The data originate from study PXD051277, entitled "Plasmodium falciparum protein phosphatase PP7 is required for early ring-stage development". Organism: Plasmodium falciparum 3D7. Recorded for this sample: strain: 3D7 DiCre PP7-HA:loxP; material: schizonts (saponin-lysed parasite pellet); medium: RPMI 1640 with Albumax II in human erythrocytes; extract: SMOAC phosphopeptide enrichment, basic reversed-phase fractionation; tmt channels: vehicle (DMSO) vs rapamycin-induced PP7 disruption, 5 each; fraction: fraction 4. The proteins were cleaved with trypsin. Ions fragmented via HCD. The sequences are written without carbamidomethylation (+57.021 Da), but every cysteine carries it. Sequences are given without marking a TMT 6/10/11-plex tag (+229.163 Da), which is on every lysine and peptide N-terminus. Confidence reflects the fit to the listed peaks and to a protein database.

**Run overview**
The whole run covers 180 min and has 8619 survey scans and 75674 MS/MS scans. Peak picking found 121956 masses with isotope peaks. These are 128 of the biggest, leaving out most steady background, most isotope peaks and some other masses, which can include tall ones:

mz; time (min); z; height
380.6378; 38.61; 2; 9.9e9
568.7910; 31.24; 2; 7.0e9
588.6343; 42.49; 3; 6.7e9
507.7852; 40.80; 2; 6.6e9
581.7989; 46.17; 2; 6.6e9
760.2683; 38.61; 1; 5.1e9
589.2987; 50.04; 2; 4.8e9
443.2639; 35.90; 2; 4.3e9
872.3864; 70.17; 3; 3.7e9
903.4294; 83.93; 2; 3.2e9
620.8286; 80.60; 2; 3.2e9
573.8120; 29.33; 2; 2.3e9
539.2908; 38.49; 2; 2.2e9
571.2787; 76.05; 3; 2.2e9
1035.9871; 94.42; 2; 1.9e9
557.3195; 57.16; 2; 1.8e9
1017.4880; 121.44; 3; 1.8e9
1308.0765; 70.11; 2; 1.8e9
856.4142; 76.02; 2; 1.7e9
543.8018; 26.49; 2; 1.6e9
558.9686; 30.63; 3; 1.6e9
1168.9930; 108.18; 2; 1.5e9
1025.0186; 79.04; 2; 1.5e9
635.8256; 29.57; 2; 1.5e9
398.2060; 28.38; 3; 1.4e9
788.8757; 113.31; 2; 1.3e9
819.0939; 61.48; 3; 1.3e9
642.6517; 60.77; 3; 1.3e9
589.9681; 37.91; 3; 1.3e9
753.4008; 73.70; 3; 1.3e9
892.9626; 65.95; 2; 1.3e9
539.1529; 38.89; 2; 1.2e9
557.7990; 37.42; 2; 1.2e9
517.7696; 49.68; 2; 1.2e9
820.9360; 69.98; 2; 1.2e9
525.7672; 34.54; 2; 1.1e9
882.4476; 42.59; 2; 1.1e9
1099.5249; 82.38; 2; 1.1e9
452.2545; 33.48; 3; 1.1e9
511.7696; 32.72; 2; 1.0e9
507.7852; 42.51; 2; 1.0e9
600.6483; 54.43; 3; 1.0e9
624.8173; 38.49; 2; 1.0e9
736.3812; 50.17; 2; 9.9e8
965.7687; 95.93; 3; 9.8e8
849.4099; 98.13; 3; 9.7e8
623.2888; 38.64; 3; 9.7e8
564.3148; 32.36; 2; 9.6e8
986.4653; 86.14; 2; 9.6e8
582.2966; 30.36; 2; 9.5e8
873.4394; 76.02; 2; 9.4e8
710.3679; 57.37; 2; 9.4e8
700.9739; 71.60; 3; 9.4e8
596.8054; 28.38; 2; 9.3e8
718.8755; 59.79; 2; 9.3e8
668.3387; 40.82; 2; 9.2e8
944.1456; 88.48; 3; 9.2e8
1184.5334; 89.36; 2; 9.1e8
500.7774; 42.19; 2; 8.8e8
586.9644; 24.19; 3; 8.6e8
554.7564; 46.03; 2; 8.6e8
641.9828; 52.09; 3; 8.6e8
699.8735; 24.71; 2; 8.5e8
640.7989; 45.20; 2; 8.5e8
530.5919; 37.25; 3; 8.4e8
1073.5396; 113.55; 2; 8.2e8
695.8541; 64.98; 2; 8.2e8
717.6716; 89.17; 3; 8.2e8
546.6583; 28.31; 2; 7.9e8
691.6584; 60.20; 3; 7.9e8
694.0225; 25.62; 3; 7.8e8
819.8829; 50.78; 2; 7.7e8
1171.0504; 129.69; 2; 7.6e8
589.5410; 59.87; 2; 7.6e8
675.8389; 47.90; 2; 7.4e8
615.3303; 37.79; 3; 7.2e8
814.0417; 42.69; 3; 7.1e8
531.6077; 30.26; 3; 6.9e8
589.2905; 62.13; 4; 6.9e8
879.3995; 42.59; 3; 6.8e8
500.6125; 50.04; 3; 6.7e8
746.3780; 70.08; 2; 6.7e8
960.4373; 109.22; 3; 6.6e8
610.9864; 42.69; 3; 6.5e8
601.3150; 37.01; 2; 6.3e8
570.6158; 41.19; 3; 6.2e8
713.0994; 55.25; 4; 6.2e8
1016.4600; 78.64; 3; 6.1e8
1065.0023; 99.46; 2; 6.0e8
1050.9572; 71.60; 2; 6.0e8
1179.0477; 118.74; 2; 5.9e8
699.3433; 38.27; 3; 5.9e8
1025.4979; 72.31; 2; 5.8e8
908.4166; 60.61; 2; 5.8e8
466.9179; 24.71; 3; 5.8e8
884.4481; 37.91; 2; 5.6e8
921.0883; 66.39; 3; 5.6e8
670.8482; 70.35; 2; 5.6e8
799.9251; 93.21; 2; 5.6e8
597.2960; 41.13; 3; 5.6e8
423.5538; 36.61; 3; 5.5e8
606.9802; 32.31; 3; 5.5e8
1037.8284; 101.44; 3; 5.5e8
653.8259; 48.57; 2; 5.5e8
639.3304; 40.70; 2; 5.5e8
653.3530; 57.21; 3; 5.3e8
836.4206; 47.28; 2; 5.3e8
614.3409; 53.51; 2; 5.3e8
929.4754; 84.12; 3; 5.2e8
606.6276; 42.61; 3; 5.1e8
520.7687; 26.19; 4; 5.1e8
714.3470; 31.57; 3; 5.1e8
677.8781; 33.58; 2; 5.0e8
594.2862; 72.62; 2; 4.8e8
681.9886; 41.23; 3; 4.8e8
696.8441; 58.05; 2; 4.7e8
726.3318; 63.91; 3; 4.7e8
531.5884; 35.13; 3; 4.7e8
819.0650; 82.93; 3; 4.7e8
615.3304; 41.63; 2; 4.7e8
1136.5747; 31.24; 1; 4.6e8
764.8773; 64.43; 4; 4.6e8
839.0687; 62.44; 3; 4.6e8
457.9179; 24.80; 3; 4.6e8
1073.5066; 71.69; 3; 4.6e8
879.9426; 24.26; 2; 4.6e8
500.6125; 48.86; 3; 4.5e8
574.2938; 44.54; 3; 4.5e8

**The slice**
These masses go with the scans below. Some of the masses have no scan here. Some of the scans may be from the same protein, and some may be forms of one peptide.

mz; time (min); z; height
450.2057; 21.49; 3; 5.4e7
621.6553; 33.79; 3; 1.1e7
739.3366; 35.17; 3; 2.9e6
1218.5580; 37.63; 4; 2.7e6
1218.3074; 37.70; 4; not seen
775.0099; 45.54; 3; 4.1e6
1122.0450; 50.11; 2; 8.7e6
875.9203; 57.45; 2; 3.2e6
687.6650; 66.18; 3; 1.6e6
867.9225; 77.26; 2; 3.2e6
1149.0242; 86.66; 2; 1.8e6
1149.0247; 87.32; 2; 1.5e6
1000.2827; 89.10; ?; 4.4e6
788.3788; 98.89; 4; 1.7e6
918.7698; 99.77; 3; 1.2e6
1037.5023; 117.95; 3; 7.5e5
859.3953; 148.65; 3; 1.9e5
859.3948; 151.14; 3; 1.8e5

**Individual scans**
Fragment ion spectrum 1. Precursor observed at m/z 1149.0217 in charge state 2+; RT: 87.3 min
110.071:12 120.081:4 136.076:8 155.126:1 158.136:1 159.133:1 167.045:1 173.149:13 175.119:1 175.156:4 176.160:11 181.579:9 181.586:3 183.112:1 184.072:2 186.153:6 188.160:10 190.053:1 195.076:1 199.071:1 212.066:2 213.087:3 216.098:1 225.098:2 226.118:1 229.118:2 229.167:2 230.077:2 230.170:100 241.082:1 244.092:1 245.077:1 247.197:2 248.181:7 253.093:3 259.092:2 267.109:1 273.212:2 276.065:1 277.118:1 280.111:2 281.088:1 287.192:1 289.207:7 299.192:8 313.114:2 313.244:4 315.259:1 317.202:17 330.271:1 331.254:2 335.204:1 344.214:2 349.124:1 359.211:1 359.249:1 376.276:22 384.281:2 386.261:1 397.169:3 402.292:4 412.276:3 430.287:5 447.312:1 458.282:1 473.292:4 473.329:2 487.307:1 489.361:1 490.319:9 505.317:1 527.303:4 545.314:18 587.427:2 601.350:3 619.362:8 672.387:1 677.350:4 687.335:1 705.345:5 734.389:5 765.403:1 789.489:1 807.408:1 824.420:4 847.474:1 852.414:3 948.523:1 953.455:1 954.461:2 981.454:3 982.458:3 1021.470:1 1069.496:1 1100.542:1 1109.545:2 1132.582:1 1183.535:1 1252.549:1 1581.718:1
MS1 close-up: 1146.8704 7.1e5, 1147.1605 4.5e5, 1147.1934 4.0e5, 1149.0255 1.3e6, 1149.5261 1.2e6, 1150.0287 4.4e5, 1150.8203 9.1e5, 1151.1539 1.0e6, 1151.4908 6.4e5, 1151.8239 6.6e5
Assignment: SIDCFES[Phospho]NSTIDENK
Chance of being right: 70%
Competing matches: SIDCFESNS[Phospho]TIDENK (prob. 30%)
From: AP2 domain transcription factor, putative (PF3D7_0613800, C6KSY0)
Marked peaks under the best match: 120.08: Imm-F, 230.17: intact tag, 289.21: a1, 317.20: b1, 359.25: y1-NH3, 376.28: y1, 402.29: a2, 412.28: b2-H2O, 430.29: b2, 473.29: y2-NH3, 490.32: y2, 527.30: b3-H2O, 545.31: b3, 601.35: y3-H2O, 619.36: y3, 677.35: a4, 687.34: b4-H2O, 705.35: b4, 734.39: y4, 824.42: a5, 847.47: y5, 852.41: b5, 948.52: y6, 953.46: a6, 981.45: b6, 982.46: b6+i

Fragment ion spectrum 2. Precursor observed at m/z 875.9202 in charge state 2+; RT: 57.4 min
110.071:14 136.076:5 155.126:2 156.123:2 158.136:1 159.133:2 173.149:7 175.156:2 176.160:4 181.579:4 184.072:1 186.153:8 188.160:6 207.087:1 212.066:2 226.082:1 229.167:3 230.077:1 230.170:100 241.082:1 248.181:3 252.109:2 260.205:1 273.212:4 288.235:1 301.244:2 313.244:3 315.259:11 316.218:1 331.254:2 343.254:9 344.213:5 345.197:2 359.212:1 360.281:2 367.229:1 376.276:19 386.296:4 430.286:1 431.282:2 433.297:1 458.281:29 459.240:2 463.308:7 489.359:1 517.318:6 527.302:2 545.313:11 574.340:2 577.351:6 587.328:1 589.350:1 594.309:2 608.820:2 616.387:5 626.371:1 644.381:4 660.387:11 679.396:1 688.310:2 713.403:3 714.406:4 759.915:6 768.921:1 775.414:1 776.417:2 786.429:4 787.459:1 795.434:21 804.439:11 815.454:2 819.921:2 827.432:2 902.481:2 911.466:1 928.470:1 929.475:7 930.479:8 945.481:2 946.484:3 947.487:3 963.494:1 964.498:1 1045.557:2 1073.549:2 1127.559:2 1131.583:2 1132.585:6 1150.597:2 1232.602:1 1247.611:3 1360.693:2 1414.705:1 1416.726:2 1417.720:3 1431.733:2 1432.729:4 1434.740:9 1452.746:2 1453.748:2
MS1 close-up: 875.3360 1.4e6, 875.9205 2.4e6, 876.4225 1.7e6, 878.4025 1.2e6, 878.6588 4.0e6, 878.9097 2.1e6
Assignment: LDSVS[Phospho]TDM[Oxidation]NSK
Chance of being right: 70%
Competing matches: LDSVST[Phospho]DM[Oxidation]NSK (prob. 30%)
From: AP2 domain transcription factor, putative (PF3D7_0613800, C6KSY0)
Marked peaks under the best match: 230.17: intact tag, 315.26: a1, 343.25: b1, 376.28: y1, 430.29: a2, 458.28: b2, 463.31: y2, 517.32: a3, 527.30: b3-H2O, 545.31: b3, 577.35: y3, 616.39: a4, 626.37: b4-H2O, 644.38: b4, 660.39: y4-CH4SO, 713.40: b5-H3PO4, 775.41: y5-CH4SO, 929.48: b7-H3PO4, 930.48: b7-H3PO4+i

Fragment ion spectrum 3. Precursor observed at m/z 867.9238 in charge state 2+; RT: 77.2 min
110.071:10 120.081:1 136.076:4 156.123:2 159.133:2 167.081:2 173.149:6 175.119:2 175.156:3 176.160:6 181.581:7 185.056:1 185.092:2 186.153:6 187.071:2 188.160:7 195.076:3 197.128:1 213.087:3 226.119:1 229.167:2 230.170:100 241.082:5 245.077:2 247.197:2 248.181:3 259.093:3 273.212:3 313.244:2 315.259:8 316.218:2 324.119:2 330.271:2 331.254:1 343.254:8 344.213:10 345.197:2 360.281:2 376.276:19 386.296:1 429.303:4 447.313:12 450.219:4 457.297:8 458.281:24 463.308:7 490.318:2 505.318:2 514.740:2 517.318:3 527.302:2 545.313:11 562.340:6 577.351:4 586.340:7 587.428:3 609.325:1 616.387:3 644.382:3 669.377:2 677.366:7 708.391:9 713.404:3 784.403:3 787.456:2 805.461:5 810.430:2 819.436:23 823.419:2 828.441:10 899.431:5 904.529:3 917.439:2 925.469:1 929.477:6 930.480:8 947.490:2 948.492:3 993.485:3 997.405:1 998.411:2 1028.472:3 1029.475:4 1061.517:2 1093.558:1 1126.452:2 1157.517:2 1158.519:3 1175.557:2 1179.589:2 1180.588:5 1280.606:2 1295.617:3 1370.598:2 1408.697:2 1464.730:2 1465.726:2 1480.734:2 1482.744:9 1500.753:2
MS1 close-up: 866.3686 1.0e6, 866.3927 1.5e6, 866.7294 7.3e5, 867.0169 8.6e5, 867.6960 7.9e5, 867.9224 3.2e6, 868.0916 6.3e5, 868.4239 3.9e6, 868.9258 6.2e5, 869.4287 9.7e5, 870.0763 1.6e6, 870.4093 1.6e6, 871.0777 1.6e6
Assignment: LDSVS[Phospho]TDMNSK
Chance of being right: 75%
Competing matches: LDSVST[Phospho]DMNSK (prob. 20%)
From: AP2 domain transcription factor, putative (PF3D7_0613800, C6KSY0)
Marked peaks under the best match: 230.17: intact tag, 315.26: a1, 343.25: b1, 376.28: y1, 458.28: b2, 463.31: y2, 517.32: a3, 527.30: b3-H2O, 545.31: b3, 577.35: y3, 616.39: a4, 644.38: b4, 708.39: y4, 713.40: b5-H3PO4, 823.42: y5, 929.48: b7-H3PO4, 993.49: y7-H3PO4, 1179.59: y9-H3PO4

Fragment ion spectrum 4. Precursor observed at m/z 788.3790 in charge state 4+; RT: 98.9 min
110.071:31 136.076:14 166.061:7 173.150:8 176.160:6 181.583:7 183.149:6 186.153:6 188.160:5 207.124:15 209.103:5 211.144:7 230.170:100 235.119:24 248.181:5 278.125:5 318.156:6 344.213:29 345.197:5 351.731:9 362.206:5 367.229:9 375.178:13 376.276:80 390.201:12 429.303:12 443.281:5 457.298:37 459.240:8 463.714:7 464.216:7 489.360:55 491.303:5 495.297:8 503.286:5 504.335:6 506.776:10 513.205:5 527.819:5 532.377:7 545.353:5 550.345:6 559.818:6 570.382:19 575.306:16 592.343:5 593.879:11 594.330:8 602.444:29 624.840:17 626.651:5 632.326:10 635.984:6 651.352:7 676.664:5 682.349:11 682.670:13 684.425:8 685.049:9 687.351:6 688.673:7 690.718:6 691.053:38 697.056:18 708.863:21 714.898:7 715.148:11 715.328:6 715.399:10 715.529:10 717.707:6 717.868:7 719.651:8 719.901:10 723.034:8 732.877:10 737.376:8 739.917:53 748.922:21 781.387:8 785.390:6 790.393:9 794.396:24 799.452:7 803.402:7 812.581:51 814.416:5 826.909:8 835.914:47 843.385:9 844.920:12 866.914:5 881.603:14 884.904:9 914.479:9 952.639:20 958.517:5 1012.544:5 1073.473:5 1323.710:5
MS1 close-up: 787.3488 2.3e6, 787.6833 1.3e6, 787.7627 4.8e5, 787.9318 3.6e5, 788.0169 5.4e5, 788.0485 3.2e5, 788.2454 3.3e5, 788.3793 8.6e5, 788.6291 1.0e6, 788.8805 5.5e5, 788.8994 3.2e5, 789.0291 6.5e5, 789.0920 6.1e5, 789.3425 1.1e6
Assignment: CIEKES[Phospho]NDGNT[Phospho]PHAS[Phospho]PLIIK
Chance of being right: 98%
From: AP2 domain transcription factor, putative (PF3D7_0613800, C6KSY0)
Marked peaks: 110.07: Imm-H, 230.17: intact tag, 362.21: a1, 376.28: y1, 390.20: b1, 489.36: y2, 495.30: b4^2, 503.29: b2, 545.35: y8-H3PO4^2, 559.82: b5^2, 593.88: y9-H3PO4^2, 602.44: y3, 632.33: b3, 651.35: b7-H3PO4^2, 708.86: b8-H3PO4^2, 715.53: y4, 737.38: b9-H3PO4^2, 781.39: y11-H2O^2, 790.39: y11^2, 794.40: b10-H3PO4^2, 812.58: y5, 843.39: b10^2, 881.60: y6-H3PO4, 884.90: b11-H3PO4^2, 952.64: y7-H3PO4

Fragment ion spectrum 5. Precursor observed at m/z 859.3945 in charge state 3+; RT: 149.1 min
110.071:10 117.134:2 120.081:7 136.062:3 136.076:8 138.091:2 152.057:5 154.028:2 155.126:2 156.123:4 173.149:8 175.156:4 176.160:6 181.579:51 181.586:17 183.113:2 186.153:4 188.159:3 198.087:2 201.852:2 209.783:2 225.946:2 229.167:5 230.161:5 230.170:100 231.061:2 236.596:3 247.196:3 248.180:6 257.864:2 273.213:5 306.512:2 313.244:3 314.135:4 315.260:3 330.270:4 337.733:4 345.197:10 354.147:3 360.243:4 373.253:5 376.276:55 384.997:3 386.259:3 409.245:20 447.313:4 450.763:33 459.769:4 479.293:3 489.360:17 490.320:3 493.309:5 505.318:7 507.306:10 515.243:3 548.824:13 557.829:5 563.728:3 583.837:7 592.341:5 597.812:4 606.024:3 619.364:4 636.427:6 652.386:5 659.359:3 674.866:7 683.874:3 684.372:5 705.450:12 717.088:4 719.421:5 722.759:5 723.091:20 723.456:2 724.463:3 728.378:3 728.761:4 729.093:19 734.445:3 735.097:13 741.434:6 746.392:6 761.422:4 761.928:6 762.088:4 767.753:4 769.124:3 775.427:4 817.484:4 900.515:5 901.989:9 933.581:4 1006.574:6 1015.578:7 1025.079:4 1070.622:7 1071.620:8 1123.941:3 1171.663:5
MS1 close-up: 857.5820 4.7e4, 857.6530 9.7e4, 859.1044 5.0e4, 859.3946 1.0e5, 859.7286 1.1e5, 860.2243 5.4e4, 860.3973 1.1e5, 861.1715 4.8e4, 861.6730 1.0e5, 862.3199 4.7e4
Assignment: DKDT[Phospho]IT[Phospho]S[Phospho]S[Phospho]NISFLK
Chance of being right: 25%
Competing matches: DKDT[Phospho]ITS[Phospho]S[Phospho]NIS[Phospho]FLK (prob. 25%); DKDT[Phospho]IT[Phospho]SS[Phospho]NIS[Phospho]FLK (prob. 25%); DKDT[Phospho]IT[Phospho]S[Phospho]SNIS[Phospho]FLK (prob. 20%)
From: AP2 domain transcription factor, putative (PF3D7_0613800, C6KSY0)
Marked peaks under the best match: 120.08: Imm-F, 230.17: intact tag, 345.20: b1, 376.28: y1, 409.25: b3^2, 450.76: b4-H3PO4^2, 489.36: y2, 507.31: b5-H3PO4^2, 597.81: b6-H3PO4^2, 636.43: y3, 705.45: y4-H2O, 723.46: y4, 817.48: b3, 900.52: b4-H3PO4

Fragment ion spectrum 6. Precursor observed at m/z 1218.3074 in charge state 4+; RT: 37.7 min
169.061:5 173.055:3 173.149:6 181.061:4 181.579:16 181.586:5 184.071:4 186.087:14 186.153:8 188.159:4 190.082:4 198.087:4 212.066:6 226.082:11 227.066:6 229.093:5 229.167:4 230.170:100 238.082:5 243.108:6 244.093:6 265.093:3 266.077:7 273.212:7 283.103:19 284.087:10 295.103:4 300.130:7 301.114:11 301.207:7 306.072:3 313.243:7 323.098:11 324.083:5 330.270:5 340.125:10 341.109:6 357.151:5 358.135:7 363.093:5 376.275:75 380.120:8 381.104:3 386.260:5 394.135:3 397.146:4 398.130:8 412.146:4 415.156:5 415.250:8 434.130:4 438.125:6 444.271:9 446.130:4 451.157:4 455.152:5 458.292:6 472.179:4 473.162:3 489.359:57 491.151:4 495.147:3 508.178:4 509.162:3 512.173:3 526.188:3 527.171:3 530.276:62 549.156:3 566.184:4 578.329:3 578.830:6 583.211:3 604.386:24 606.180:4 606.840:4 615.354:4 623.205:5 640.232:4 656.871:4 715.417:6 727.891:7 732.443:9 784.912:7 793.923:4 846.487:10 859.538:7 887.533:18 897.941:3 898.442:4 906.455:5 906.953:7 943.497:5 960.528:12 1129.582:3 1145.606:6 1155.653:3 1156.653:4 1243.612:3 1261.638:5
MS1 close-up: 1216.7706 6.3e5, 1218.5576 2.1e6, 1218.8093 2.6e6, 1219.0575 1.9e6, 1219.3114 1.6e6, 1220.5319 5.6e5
Assignment: ANDKPGNGQNNQDGQNDQDGQDGQDGQNNQDGQNNQDIK
Chance of being right: 90%
From: AP2 domain transcription factor, putative (PF3D7_0613800, C6KSY0)
Marked peaks: 173.06: internal DG, 186.09: internal GQ, 229.09: internal NN, 230.17: intact tag, 243.11: internal QN, 244.09: internal QD, 273.21: a1, 300.13: internal NGQ, 301.11: internal QDG, 301.21: b1, 357.15: internal QNN, 358.14: internal NQD, 376.28: y1, 415.16: internal NQDG, 415.25: b2, 444.27: b4^2, 472.18: internal NNQD, 473.16: internal NDQD, 489.36: y2, 530.28: b3, 578.33: b7^2, 604.39: y3, 606.84: b8^2, 715.42: y4-NH3, 727.89: b10^2, 732.44: y4, 784.91: b11^2, 846.49: y5, 859.54: a4, 887.53: b4, 897.94: b13-NH3^2, 898.44: b13-NH3^2+i, 906.46: b13^2, 906.95: b13^2+i, 943.50: y6-NH3, 960.53: y6, 1145.61: y8, 1155.65: b7, 1156.65: b7+i, 1243.61: y9-NH3

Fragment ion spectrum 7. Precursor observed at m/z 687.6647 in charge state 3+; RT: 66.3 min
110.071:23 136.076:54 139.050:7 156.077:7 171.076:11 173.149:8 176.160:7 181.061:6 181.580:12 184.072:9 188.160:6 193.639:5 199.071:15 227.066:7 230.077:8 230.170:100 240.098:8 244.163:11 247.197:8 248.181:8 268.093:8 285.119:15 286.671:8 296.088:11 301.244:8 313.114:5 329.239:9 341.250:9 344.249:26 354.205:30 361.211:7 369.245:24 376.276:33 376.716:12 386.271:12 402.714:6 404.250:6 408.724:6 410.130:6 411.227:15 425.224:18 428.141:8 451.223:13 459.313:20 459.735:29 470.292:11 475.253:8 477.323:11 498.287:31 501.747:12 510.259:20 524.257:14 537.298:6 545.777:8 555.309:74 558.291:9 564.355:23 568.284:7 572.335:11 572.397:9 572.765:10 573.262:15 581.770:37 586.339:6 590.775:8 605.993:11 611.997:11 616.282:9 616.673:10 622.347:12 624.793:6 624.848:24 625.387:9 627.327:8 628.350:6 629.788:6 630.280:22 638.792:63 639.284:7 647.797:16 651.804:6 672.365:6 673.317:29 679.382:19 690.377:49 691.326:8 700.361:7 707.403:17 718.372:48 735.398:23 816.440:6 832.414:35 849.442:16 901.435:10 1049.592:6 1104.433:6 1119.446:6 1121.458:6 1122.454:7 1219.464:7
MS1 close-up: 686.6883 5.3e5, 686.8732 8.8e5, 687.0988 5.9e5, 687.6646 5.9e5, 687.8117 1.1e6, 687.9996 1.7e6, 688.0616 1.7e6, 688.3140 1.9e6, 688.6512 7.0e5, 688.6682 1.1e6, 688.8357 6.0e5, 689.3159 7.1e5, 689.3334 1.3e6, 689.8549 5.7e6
Assignment: VLS[Phospho]NIS[Phospho]QNHDSTK
Chance of being right: 80%
Competing matches: something else (prob. 20%)
From: AP2 domain transcription factor, putative (PF3D7_0613800, C6KSY0), if the peptide is right
Marked peaks: 110.07: Imm-H, 230.17: intact tag, 301.24: a1, 329.24: b1, 376.28: y1, 408.72: y5^2, 459.31: y2-H2O, 477.32: y2, 564.36: y3, 625.39: b4-H3PO4, 679.38: y4, 816.44: y5

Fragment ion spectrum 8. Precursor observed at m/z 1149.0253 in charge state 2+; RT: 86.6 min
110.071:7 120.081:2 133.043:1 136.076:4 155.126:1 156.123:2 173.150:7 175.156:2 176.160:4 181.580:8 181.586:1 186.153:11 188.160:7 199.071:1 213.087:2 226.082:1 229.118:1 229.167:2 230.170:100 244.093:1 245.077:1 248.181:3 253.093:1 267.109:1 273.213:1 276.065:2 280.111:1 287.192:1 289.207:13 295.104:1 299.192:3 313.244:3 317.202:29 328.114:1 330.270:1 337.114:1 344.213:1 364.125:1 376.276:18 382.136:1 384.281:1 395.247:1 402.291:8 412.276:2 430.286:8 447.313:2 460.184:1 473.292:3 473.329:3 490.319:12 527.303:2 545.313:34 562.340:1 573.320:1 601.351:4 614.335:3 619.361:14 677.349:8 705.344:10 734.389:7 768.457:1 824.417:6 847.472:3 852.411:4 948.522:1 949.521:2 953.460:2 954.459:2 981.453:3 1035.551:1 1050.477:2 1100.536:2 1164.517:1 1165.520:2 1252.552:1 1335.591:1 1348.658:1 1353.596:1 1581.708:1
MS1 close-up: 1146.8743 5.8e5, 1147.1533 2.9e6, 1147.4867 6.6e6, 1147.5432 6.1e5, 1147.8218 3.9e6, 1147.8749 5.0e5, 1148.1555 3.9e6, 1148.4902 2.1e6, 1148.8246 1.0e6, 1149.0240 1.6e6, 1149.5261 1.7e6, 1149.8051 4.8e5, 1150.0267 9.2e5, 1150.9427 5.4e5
Assignment: SIDCFES[Phospho]NSTIDENK
Chance of being right: 98%
From: AP2 domain transcription factor, putative (PF3D7_0613800, C6KSY0)
Marked peaks: 120.08: Imm-F, 133.04: Imm-C(cam), 226.08: internal EN-H2O, 229.12: internal ID, 230.17: intact tag, 244.09: internal EN, 245.08: internal DE, 276.07: internal DC, 289.21: a1, 317.20: b1, 376.28: y1, 402.29: a2, 412.28: b2-H2O, 430.29: b2, 473.29: y2-NH3, 490.32: y2, 527.30: b3-H2O, 545.31: b3, 601.35: y3-H2O, 619.36: y3, 677.35: a4, 705.34: b4, 734.39: y4, 824.42: a5, 847.47: y5, 852.41: b5, 948.52: y6, 949.52: y6+i, 953.46: a6, 954.46: a6+i, 981.45: b6, 1035.55: y7, 1050.48: b7-H3PO4, 1164.52: b8-H3PO4

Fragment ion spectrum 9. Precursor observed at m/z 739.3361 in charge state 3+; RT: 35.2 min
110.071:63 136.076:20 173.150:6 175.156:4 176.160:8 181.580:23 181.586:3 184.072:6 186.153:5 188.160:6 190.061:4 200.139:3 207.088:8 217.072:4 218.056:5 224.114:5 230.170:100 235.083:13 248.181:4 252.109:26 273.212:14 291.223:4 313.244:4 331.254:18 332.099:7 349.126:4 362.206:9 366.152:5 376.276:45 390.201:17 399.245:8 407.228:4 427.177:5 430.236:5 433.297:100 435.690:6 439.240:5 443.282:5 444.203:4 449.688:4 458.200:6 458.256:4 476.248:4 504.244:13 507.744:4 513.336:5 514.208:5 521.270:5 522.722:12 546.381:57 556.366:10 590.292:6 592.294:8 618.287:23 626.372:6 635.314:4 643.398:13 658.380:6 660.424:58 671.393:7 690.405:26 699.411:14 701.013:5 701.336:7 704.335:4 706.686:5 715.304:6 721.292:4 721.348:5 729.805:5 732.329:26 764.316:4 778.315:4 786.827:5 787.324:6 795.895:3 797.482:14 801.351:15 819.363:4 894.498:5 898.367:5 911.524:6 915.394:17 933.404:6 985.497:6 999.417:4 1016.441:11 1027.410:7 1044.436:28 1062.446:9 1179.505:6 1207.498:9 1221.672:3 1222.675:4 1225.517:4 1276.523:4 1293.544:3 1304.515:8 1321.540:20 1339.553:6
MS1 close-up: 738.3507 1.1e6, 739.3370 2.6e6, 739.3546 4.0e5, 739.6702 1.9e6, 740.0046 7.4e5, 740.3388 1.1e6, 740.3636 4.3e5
Assignment: CNNNS[Phospho]NEYNHNIGK
Chance of being right: 99%
From: AP2 domain transcription factor, putative (PF3D7_0613800, C6KSY0)
Marked peaks: 110.07: Imm-H, 136.08: Imm-Y, 224.11: internal NH-CO, 230.17: intact tag, 252.11: internal NH, 362.21: a1, 366.15: internal NHN, 376.28: y1, 390.20: b1, 399.25: y5^2, 433.30: y2, 476.25: a2, 504.24: b2, 546.38: y3, 590.29: a3, 618.29: b3, 643.40: y4-NH3, 660.42: y4, 704.34: a4, 715.30: b4-NH3, 729.81: b10-H3PO4^2, 732.33: b4, 786.83: b11-H3PO4^2, 787.32: b11-H3PO4^2+i, 797.48: y5, 801.35: b5-H3PO4, 894.50: y6-NH3, 911.52: y6, 915.39: b6-H3PO4, 1044.44: b7-H3PO4, 1207.50: b8-H3PO4, 1321.54: b9-H3PO4

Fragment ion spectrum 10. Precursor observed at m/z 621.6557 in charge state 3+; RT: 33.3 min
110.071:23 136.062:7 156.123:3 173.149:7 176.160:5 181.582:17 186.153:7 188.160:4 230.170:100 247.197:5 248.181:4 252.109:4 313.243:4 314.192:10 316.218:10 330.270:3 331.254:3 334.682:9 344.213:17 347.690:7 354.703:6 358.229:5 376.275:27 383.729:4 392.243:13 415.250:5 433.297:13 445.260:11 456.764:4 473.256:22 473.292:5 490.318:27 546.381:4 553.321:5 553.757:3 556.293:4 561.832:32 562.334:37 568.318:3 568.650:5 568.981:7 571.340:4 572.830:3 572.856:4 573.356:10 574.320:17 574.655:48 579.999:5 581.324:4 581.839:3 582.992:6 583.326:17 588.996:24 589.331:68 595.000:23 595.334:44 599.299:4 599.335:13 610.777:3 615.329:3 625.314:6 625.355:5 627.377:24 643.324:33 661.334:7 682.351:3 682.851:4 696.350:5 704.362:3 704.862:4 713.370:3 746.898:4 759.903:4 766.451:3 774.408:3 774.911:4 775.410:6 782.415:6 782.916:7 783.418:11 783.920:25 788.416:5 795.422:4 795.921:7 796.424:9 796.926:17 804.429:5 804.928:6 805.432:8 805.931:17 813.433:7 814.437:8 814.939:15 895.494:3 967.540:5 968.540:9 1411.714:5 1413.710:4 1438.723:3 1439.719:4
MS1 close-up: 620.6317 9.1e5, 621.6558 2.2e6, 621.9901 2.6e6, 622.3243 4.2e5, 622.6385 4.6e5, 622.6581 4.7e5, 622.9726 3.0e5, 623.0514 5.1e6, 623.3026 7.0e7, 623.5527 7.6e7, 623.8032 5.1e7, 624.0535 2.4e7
Assignment: NETS[Phospho]PLERHNK
Chance of being right: 80%
Competing matches: NET[Phospho]SPLERHNK (prob. 15%)
From: AP2 domain transcription factor, putative (PF3D7_0613800, C6KSY0)
Marked peaks under the best match: 110.07: Imm-H, 230.17: intact tag, 314.19: y3^2, 316.22: a1, 344.21: b1, 376.28: y1, 383.73: y4-NH3^2, 392.24: y4^2, 445.26: a2, 456.76: y5^2, 473.26: b2, 473.29: y2-NH3, 490.32: y2, 553.32: y7-NH3^2, 556.29: b3-H2O, 561.83: y7^2, 562.33: y7^2+i, 589.00: p-H3PO4^3, 627.38: y3, 643.32: b4-H3PO4, 766.45: y4-NH3, 895.49: y5-NH3

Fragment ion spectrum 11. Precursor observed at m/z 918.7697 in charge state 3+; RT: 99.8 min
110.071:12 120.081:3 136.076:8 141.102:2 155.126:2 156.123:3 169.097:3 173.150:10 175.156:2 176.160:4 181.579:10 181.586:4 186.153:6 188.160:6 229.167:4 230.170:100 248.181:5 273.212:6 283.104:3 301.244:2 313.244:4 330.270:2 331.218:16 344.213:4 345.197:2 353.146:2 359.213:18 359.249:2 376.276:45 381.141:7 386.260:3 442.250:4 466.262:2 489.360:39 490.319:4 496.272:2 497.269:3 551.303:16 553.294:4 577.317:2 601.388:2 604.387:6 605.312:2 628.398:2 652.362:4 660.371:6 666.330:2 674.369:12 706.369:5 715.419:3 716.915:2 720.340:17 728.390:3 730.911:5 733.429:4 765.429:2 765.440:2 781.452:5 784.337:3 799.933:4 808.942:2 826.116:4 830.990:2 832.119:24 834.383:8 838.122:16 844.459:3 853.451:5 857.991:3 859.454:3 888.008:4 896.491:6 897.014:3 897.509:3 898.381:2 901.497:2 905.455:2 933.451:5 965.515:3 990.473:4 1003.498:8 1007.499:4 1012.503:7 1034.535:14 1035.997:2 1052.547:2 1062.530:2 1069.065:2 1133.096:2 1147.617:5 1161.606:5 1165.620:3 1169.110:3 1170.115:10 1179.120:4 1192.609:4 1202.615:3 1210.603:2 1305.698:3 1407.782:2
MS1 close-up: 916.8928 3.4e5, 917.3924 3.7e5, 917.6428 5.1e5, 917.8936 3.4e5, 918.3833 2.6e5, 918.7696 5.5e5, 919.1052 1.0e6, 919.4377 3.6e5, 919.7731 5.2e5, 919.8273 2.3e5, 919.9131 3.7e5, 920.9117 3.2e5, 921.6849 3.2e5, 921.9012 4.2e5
Assignment: EM[Oxidation]YDNVGKIS[Phospho]S[Phospho]YEDIK
Chance of being right: 85%
Competing matches: EM[Oxidation]Y[Phospho]DNVGKISS[Phospho]YEDIK (prob. 5%)
From: AP2 domain transcription factor, putative (PF3D7_0613800, C6KSY0)
Marked peaks under the best match: 136.08: Imm-Y, 230.17: intact tag, 331.22: a1, 359.21: b1, 359.25: y1-NH3, 376.28: y1, 442.25: b2-CH4SO, 489.36: y2, 604.39: y3, 605.31: b3-CH4SO, 628.40: internal NVGK, 706.37: b8^2, 715.42: y4-H2O, 720.34: b4-CH4SO, 733.43: y4, 784.34: b4, 834.38: b5-CH4SO, 896.49: y5, 898.38: b5, 933.45: b6-CH4SO, 965.52: y6-H3PO4, 990.47: b7-CH4SO

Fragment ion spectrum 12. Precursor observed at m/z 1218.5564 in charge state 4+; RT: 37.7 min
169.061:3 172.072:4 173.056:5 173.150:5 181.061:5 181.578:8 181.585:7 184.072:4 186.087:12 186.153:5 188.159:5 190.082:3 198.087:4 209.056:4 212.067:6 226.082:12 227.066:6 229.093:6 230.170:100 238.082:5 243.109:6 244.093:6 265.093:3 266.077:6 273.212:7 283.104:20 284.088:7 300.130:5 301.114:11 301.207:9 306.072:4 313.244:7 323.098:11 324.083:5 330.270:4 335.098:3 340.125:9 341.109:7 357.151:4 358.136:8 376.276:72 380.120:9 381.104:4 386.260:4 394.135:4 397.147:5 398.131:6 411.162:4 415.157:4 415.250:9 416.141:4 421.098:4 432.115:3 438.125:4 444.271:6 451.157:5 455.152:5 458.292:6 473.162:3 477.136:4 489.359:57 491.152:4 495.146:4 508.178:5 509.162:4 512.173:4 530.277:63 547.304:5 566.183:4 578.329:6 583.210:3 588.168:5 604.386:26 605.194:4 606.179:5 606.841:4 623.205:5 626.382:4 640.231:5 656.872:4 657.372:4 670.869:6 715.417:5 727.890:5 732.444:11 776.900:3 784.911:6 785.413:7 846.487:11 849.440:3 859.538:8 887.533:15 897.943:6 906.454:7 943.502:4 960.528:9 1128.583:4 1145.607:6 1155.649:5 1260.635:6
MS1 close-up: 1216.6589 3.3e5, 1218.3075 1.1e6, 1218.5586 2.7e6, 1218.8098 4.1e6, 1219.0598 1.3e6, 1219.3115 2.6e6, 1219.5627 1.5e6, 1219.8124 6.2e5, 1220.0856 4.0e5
Assignment: ANDKPGNGQNNQDGQNDQDGQDGQDGQNNQDGQNNQDIK via the M+1 peak
Chance of being right: 55%
Competing matches: ANDKPGNGQNNQDGQN[Deamidated]DQDGQDGQDGQNNQDGQNNQDIK (prob. 5%); ANDKPGNGQNNQDGQNDQDGQDGQDGQN[Deamidated]NQDGQNNQDIK (prob. 5%); ANDKPGNGQNNQDGQNDQDGQDGQDGQNN[Deamidated]QDGQNNQDIK (prob. 5%); something else (prob. 30%)
From: AP2 domain transcription factor, putative (PF3D7_0613800, C6KSY0), if the peptide is right
Marked peaks under the best match: 172.07: internal GN, 173.06: internal DG, 186.09: internal GQ, 229.09: internal NN, 230.17: intact tag, 243.11: internal QN, 244.09: internal QD, 273.21: a1, 300.13: internal NGQ, 301.11: internal QDG, 301.21: b1, 357.15: internal QNN, 358.14: internal NQD, 376.28: y1, 415.16: internal NQDG, 415.25: b2, 416.14: internal DQDG, 444.27: b4^2, 473.16: internal NDQD, 489.36: y2, 530.28: b3, 578.33: b7^2, 604.39: y3, 606.84: b8^2, 626.38: internal KPGN, 670.87: b9^2, 715.42: y4-NH3, 727.89: b10^2, 732.44: y4, 784.91: b11^2, 785.41: b11^2+i, 846.49: y5, 859.54: a4, 887.53: b4, 897.94: b13-NH3^2, 906.45: b13^2, 943.50: y6-NH3, 960.53: y6, 1128.58: y8-NH3, 1145.61: y8, 1155.65: b7, 1260.64: y9

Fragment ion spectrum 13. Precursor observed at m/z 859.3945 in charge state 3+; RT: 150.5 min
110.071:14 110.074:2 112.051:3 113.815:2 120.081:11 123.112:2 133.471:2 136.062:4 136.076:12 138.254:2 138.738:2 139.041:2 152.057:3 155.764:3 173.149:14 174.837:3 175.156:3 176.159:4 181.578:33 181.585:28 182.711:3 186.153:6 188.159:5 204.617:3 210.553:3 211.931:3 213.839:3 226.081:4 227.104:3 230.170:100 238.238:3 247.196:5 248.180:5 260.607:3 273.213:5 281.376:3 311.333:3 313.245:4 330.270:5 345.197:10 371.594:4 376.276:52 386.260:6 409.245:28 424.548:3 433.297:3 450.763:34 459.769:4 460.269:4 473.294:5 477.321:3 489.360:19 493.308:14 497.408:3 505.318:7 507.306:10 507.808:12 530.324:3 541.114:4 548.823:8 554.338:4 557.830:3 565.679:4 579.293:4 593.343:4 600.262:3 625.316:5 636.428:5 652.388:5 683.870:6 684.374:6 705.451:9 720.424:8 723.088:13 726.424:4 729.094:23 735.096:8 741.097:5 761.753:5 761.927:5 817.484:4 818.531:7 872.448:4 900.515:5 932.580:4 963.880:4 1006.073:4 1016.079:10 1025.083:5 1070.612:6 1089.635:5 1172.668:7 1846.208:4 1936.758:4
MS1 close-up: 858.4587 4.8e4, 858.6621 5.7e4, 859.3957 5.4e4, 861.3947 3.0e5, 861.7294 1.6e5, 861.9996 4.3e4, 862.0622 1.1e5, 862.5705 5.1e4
Assignment: DKDT[Phospho]ITS[Phospho]S[Phospho]NIS[Phospho]FLK
Chance of being right: 80%
Competing matches: DKDT[Phospho]IT[Phospho]SS[Phospho]NIS[Phospho]FLK (prob. 10%); DKDT[Phospho]IT[Phospho]S[Phospho]SNIS[Phospho]FLK (prob. 5%)
From: AP2 domain transcription factor, putative (PF3D7_0613800, C6KSY0)
Marked peaks under the best match: 120.08: Imm-F, 230.17: intact tag, 345.20: b1, 376.28: y1, 409.25: b3^2, 450.76: b4-H3PO4^2, 489.36: y2, 507.31: b5-H3PO4^2, 507.81: b5-H3PO4^2+i, 557.83: b6-H3PO4^2, 636.43: y3, 705.45: y4-H3PO4, 817.48: b3, 818.53: y5-H3PO4, 900.52: b4-H3PO4, 932.58: y6-H3PO4

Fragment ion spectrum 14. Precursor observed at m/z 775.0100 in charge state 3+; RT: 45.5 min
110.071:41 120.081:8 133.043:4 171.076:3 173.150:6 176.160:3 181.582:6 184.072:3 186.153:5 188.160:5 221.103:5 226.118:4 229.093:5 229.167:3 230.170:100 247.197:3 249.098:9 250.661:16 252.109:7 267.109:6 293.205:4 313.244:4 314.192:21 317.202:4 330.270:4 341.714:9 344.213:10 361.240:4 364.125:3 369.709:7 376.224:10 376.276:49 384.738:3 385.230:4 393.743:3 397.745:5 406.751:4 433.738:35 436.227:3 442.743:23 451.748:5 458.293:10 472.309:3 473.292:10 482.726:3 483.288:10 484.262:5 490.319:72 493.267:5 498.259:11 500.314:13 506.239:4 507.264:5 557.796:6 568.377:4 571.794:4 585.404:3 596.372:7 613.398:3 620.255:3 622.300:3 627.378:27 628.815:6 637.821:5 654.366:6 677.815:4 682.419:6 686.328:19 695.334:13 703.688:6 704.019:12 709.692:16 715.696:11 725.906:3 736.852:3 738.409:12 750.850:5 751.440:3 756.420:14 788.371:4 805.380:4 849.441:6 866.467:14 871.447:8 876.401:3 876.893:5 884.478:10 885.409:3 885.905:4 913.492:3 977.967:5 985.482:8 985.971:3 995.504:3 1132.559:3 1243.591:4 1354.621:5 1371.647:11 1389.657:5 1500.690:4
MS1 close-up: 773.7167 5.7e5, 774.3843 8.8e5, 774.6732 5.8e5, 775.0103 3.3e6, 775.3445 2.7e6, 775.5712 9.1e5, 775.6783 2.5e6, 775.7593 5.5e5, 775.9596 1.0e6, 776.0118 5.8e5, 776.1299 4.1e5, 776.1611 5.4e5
Assignment: NRIS[Phospho]S[Phospho]DEFNDEHNK
Chance of being right: 99%
From: AP2 domain transcription factor, putative (PF3D7_0613800, C6KSY0)
Marked peaks: 110.07: Imm-H, 120.08: Imm-F, 230.17: intact tag, 249.10: internal EH-H2O, 250.66: b2^2, 252.11: internal HN, 267.11: internal EH, 314.19: y3^2, 341.71: b4-H3PO4^2, 344.21: b1, 369.71: y4-H2O^2, 376.28: y1, 436.23: y5^2, 472.31: y2-H2O, 473.29: y2-NH3, 482.73: b6-H3PO4^2, 483.29: b2-NH3, 490.32: y2, 500.31: b2, 585.40: a3, 596.37: b3-NH3, 613.40: b3, 622.30: y8-H2O^2, 627.38: y3, 682.42: b4-H3PO4, 738.41: y4-H2O, 756.42: y4, 871.45: y5, 985.48: y6, 1132.56: y7, 1243.59: y8-H2O

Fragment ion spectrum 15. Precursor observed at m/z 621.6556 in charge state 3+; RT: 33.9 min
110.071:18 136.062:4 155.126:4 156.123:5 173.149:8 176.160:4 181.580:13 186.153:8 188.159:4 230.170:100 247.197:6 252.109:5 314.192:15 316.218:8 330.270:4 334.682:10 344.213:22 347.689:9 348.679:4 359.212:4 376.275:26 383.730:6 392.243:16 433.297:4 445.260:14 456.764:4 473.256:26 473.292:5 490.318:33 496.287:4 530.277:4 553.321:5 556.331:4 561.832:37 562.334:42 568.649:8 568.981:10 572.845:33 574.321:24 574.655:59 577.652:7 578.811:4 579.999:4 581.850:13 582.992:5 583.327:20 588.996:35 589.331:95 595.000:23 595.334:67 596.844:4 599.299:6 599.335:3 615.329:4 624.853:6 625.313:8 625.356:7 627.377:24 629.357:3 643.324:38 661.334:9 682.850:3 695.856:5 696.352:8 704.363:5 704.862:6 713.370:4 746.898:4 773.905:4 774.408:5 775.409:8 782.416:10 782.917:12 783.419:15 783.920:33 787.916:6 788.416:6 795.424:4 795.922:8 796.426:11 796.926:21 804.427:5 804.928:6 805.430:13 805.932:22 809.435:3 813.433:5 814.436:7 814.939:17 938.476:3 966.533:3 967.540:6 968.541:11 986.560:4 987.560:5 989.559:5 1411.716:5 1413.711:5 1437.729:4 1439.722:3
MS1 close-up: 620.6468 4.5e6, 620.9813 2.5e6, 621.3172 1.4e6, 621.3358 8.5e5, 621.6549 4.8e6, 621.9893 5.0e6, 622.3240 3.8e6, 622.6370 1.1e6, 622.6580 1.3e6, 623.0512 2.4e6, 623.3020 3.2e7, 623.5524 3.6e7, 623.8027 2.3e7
Assignment: NETS[Phospho]PLERHNK
Chance of being right: 95%
From: AP2 domain transcription factor, putative (PF3D7_0613800, C6KSY0)
Marked peaks: 110.07: Imm-H, 230.17: intact tag, 314.19: y3^2, 316.22: a1, 344.21: b1, 376.28: y1, 383.73: y4-NH3^2, 392.24: y4^2, 445.26: a2, 456.76: y5^2, 473.26: b2, 473.29: y2-NH3, 490.32: y2, 496.29: internal PLER, 553.32: y7-NH3^2, 561.83: y7^2, 562.33: y7^2+i, 589.00: p-H3PO4^3, 627.38: y3, 643.32: b4-H3PO4, 695.86: y9^2, 696.35: y9^2+i

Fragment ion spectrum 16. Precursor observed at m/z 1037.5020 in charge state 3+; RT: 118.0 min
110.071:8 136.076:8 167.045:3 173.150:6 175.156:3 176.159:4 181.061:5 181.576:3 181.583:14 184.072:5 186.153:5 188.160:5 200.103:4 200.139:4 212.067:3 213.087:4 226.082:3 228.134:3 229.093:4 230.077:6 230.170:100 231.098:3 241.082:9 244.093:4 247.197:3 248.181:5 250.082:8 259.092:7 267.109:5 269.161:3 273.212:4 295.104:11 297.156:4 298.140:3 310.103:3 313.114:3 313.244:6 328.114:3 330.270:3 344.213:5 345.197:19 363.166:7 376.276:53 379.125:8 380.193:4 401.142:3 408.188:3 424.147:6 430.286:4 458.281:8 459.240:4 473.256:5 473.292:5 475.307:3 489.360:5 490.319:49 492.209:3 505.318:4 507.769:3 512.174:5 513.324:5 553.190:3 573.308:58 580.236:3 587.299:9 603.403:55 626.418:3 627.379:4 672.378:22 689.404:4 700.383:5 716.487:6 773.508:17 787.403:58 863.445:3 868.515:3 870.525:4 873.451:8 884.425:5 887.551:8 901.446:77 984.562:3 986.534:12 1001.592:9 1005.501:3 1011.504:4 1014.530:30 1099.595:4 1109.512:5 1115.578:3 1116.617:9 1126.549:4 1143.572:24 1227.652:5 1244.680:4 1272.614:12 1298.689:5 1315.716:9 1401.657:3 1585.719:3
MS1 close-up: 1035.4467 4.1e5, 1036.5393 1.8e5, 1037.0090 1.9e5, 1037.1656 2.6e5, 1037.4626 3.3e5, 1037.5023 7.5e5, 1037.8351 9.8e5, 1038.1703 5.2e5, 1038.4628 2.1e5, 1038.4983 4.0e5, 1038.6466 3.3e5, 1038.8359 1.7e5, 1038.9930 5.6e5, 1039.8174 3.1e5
Assignment: DLDVDNIEEES[Phospho]NIAQDNNGILNK
Chance of being right: 99%
From: AP2 domain transcription factor, putative (PF3D7_0613800, C6KSY0)
Marked peaks: 200.10: internal AQ, 200.14: internal NI-CO, 228.13: internal NI, 229.09: internal NN, 230.08: internal DN, 230.17: intact tag, 231.10: internal EE-CO, 241.08: internal EE-H2O, 244.09: internal QD, 259.09: internal EE, 345.20: b1, 376.28: y1, 401.14: internal DNNG, 430.29: a2, 458.28: b2, 473.29: y2-NH3, 490.32: y2, 573.31: b3, 603.40: y3, 672.38: b4, 716.49: y4, 773.51: y5, 787.40: b5, 870.53: y6-NH3, 873.45: a6, 884.43: b6-NH3, 887.55: y6, 901.45: b6, 984.56: y7-NH3, 986.53: a7, 1001.59: y7, 1014.53: b7, 1099.60: y8-NH3, 1115.58: a8, 1116.62: y8, 1126.55: b8-NH3, 1143.57: b8, 1227.65: y9-NH3, 1244.68: y9, 1272.61: b9, 1298.69: y10-NH3, 1315.72: y10, 1401.66: b10

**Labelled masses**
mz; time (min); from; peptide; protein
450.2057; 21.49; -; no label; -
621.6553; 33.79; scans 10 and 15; NETS[Phospho]PLERHNK; AP2 domain transcription factor, putative (C6KSY0)
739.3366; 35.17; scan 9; CNNNS[Phospho]NEYNHNIGK; AP2 domain transcription factor, putative (C6KSY0)
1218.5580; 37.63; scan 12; ANDKPGNGQNNQDGQNDQDGQDGQDGQNNQDGQNNQDIK via the M+1 peak (uncertain); AP2 domain transcription factor, putative (C6KSY0), if the peptide is right
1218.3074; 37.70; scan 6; ANDKPGNGQNNQDGQNDQDGQDGQDGQNNQDGQNNQDIK; AP2 domain transcription factor, putative (C6KSY0)
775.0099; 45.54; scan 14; NRIS[Phospho]S[Phospho]DEFNDEHNK; AP2 domain transcription factor, putative (C6KSY0)
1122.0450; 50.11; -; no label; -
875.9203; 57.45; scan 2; LDSVS[Phospho]TDM[Oxidation]NSK (site uncertain); AP2 domain transcription factor, putative (C6KSY0)
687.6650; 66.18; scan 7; VLS[Phospho]NIS[Phospho]QNHDSTK (uncertain); AP2 domain transcription factor, putative (C6KSY0), if the peptide is right
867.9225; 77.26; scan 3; LDSVS[Phospho]TDMNSK (site uncertain); AP2 domain transcription factor, putative (C6KSY0)
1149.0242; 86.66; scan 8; SIDCFES[Phospho]NSTIDENK; AP2 domain transcription factor, putative (C6KSY0)
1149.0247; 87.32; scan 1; SIDCFES[Phospho]NSTIDENK (site uncertain); AP2 domain transcription factor, putative (C6KSY0)
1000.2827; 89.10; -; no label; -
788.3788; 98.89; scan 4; CIEKES[Phospho]NDGNT[Phospho]PHAS[Phospho]PLIIK; AP2 domain transcription factor, putative (C6KSY0)
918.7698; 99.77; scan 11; EM[Oxidation]YDNVGKIS[Phospho]S[Phospho]YEDIK (site uncertain); AP2 domain transcription factor, putative (C6KSY0)
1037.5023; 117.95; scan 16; DLDVDNIEEES[Phospho]NIAQDNNGILNK; AP2 domain transcription factor, putative (C6KSY0)
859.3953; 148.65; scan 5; DKDT[Phospho]IT[Phospho]S[Phospho]S[Phospho]NISFLK (site uncertain); AP2 domain transcription factor, putative (C6KSY0)
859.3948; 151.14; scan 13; DKDT[Phospho]ITS[Phospho]S[Phospho]NIS[Phospho]FLK (site uncertain); AP2 domain transcription factor, putative (C6KSY0)

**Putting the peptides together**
- Scans 1, 2, 3, 4, 5, 6, 8, 9, 10, 11, 13, 14, 15 and 16: 10 peptides of AP2 domain transcription factor, putative (PF3D7_0613800, C6KSY0). These scans cover residues 26-40, 108-121, 320-342, 694-707, 809-819, 826-850, 1101-1116, 1128-1166 and 1298-1317 of its 4109 residues. Scans 7 and 12 may belong here too.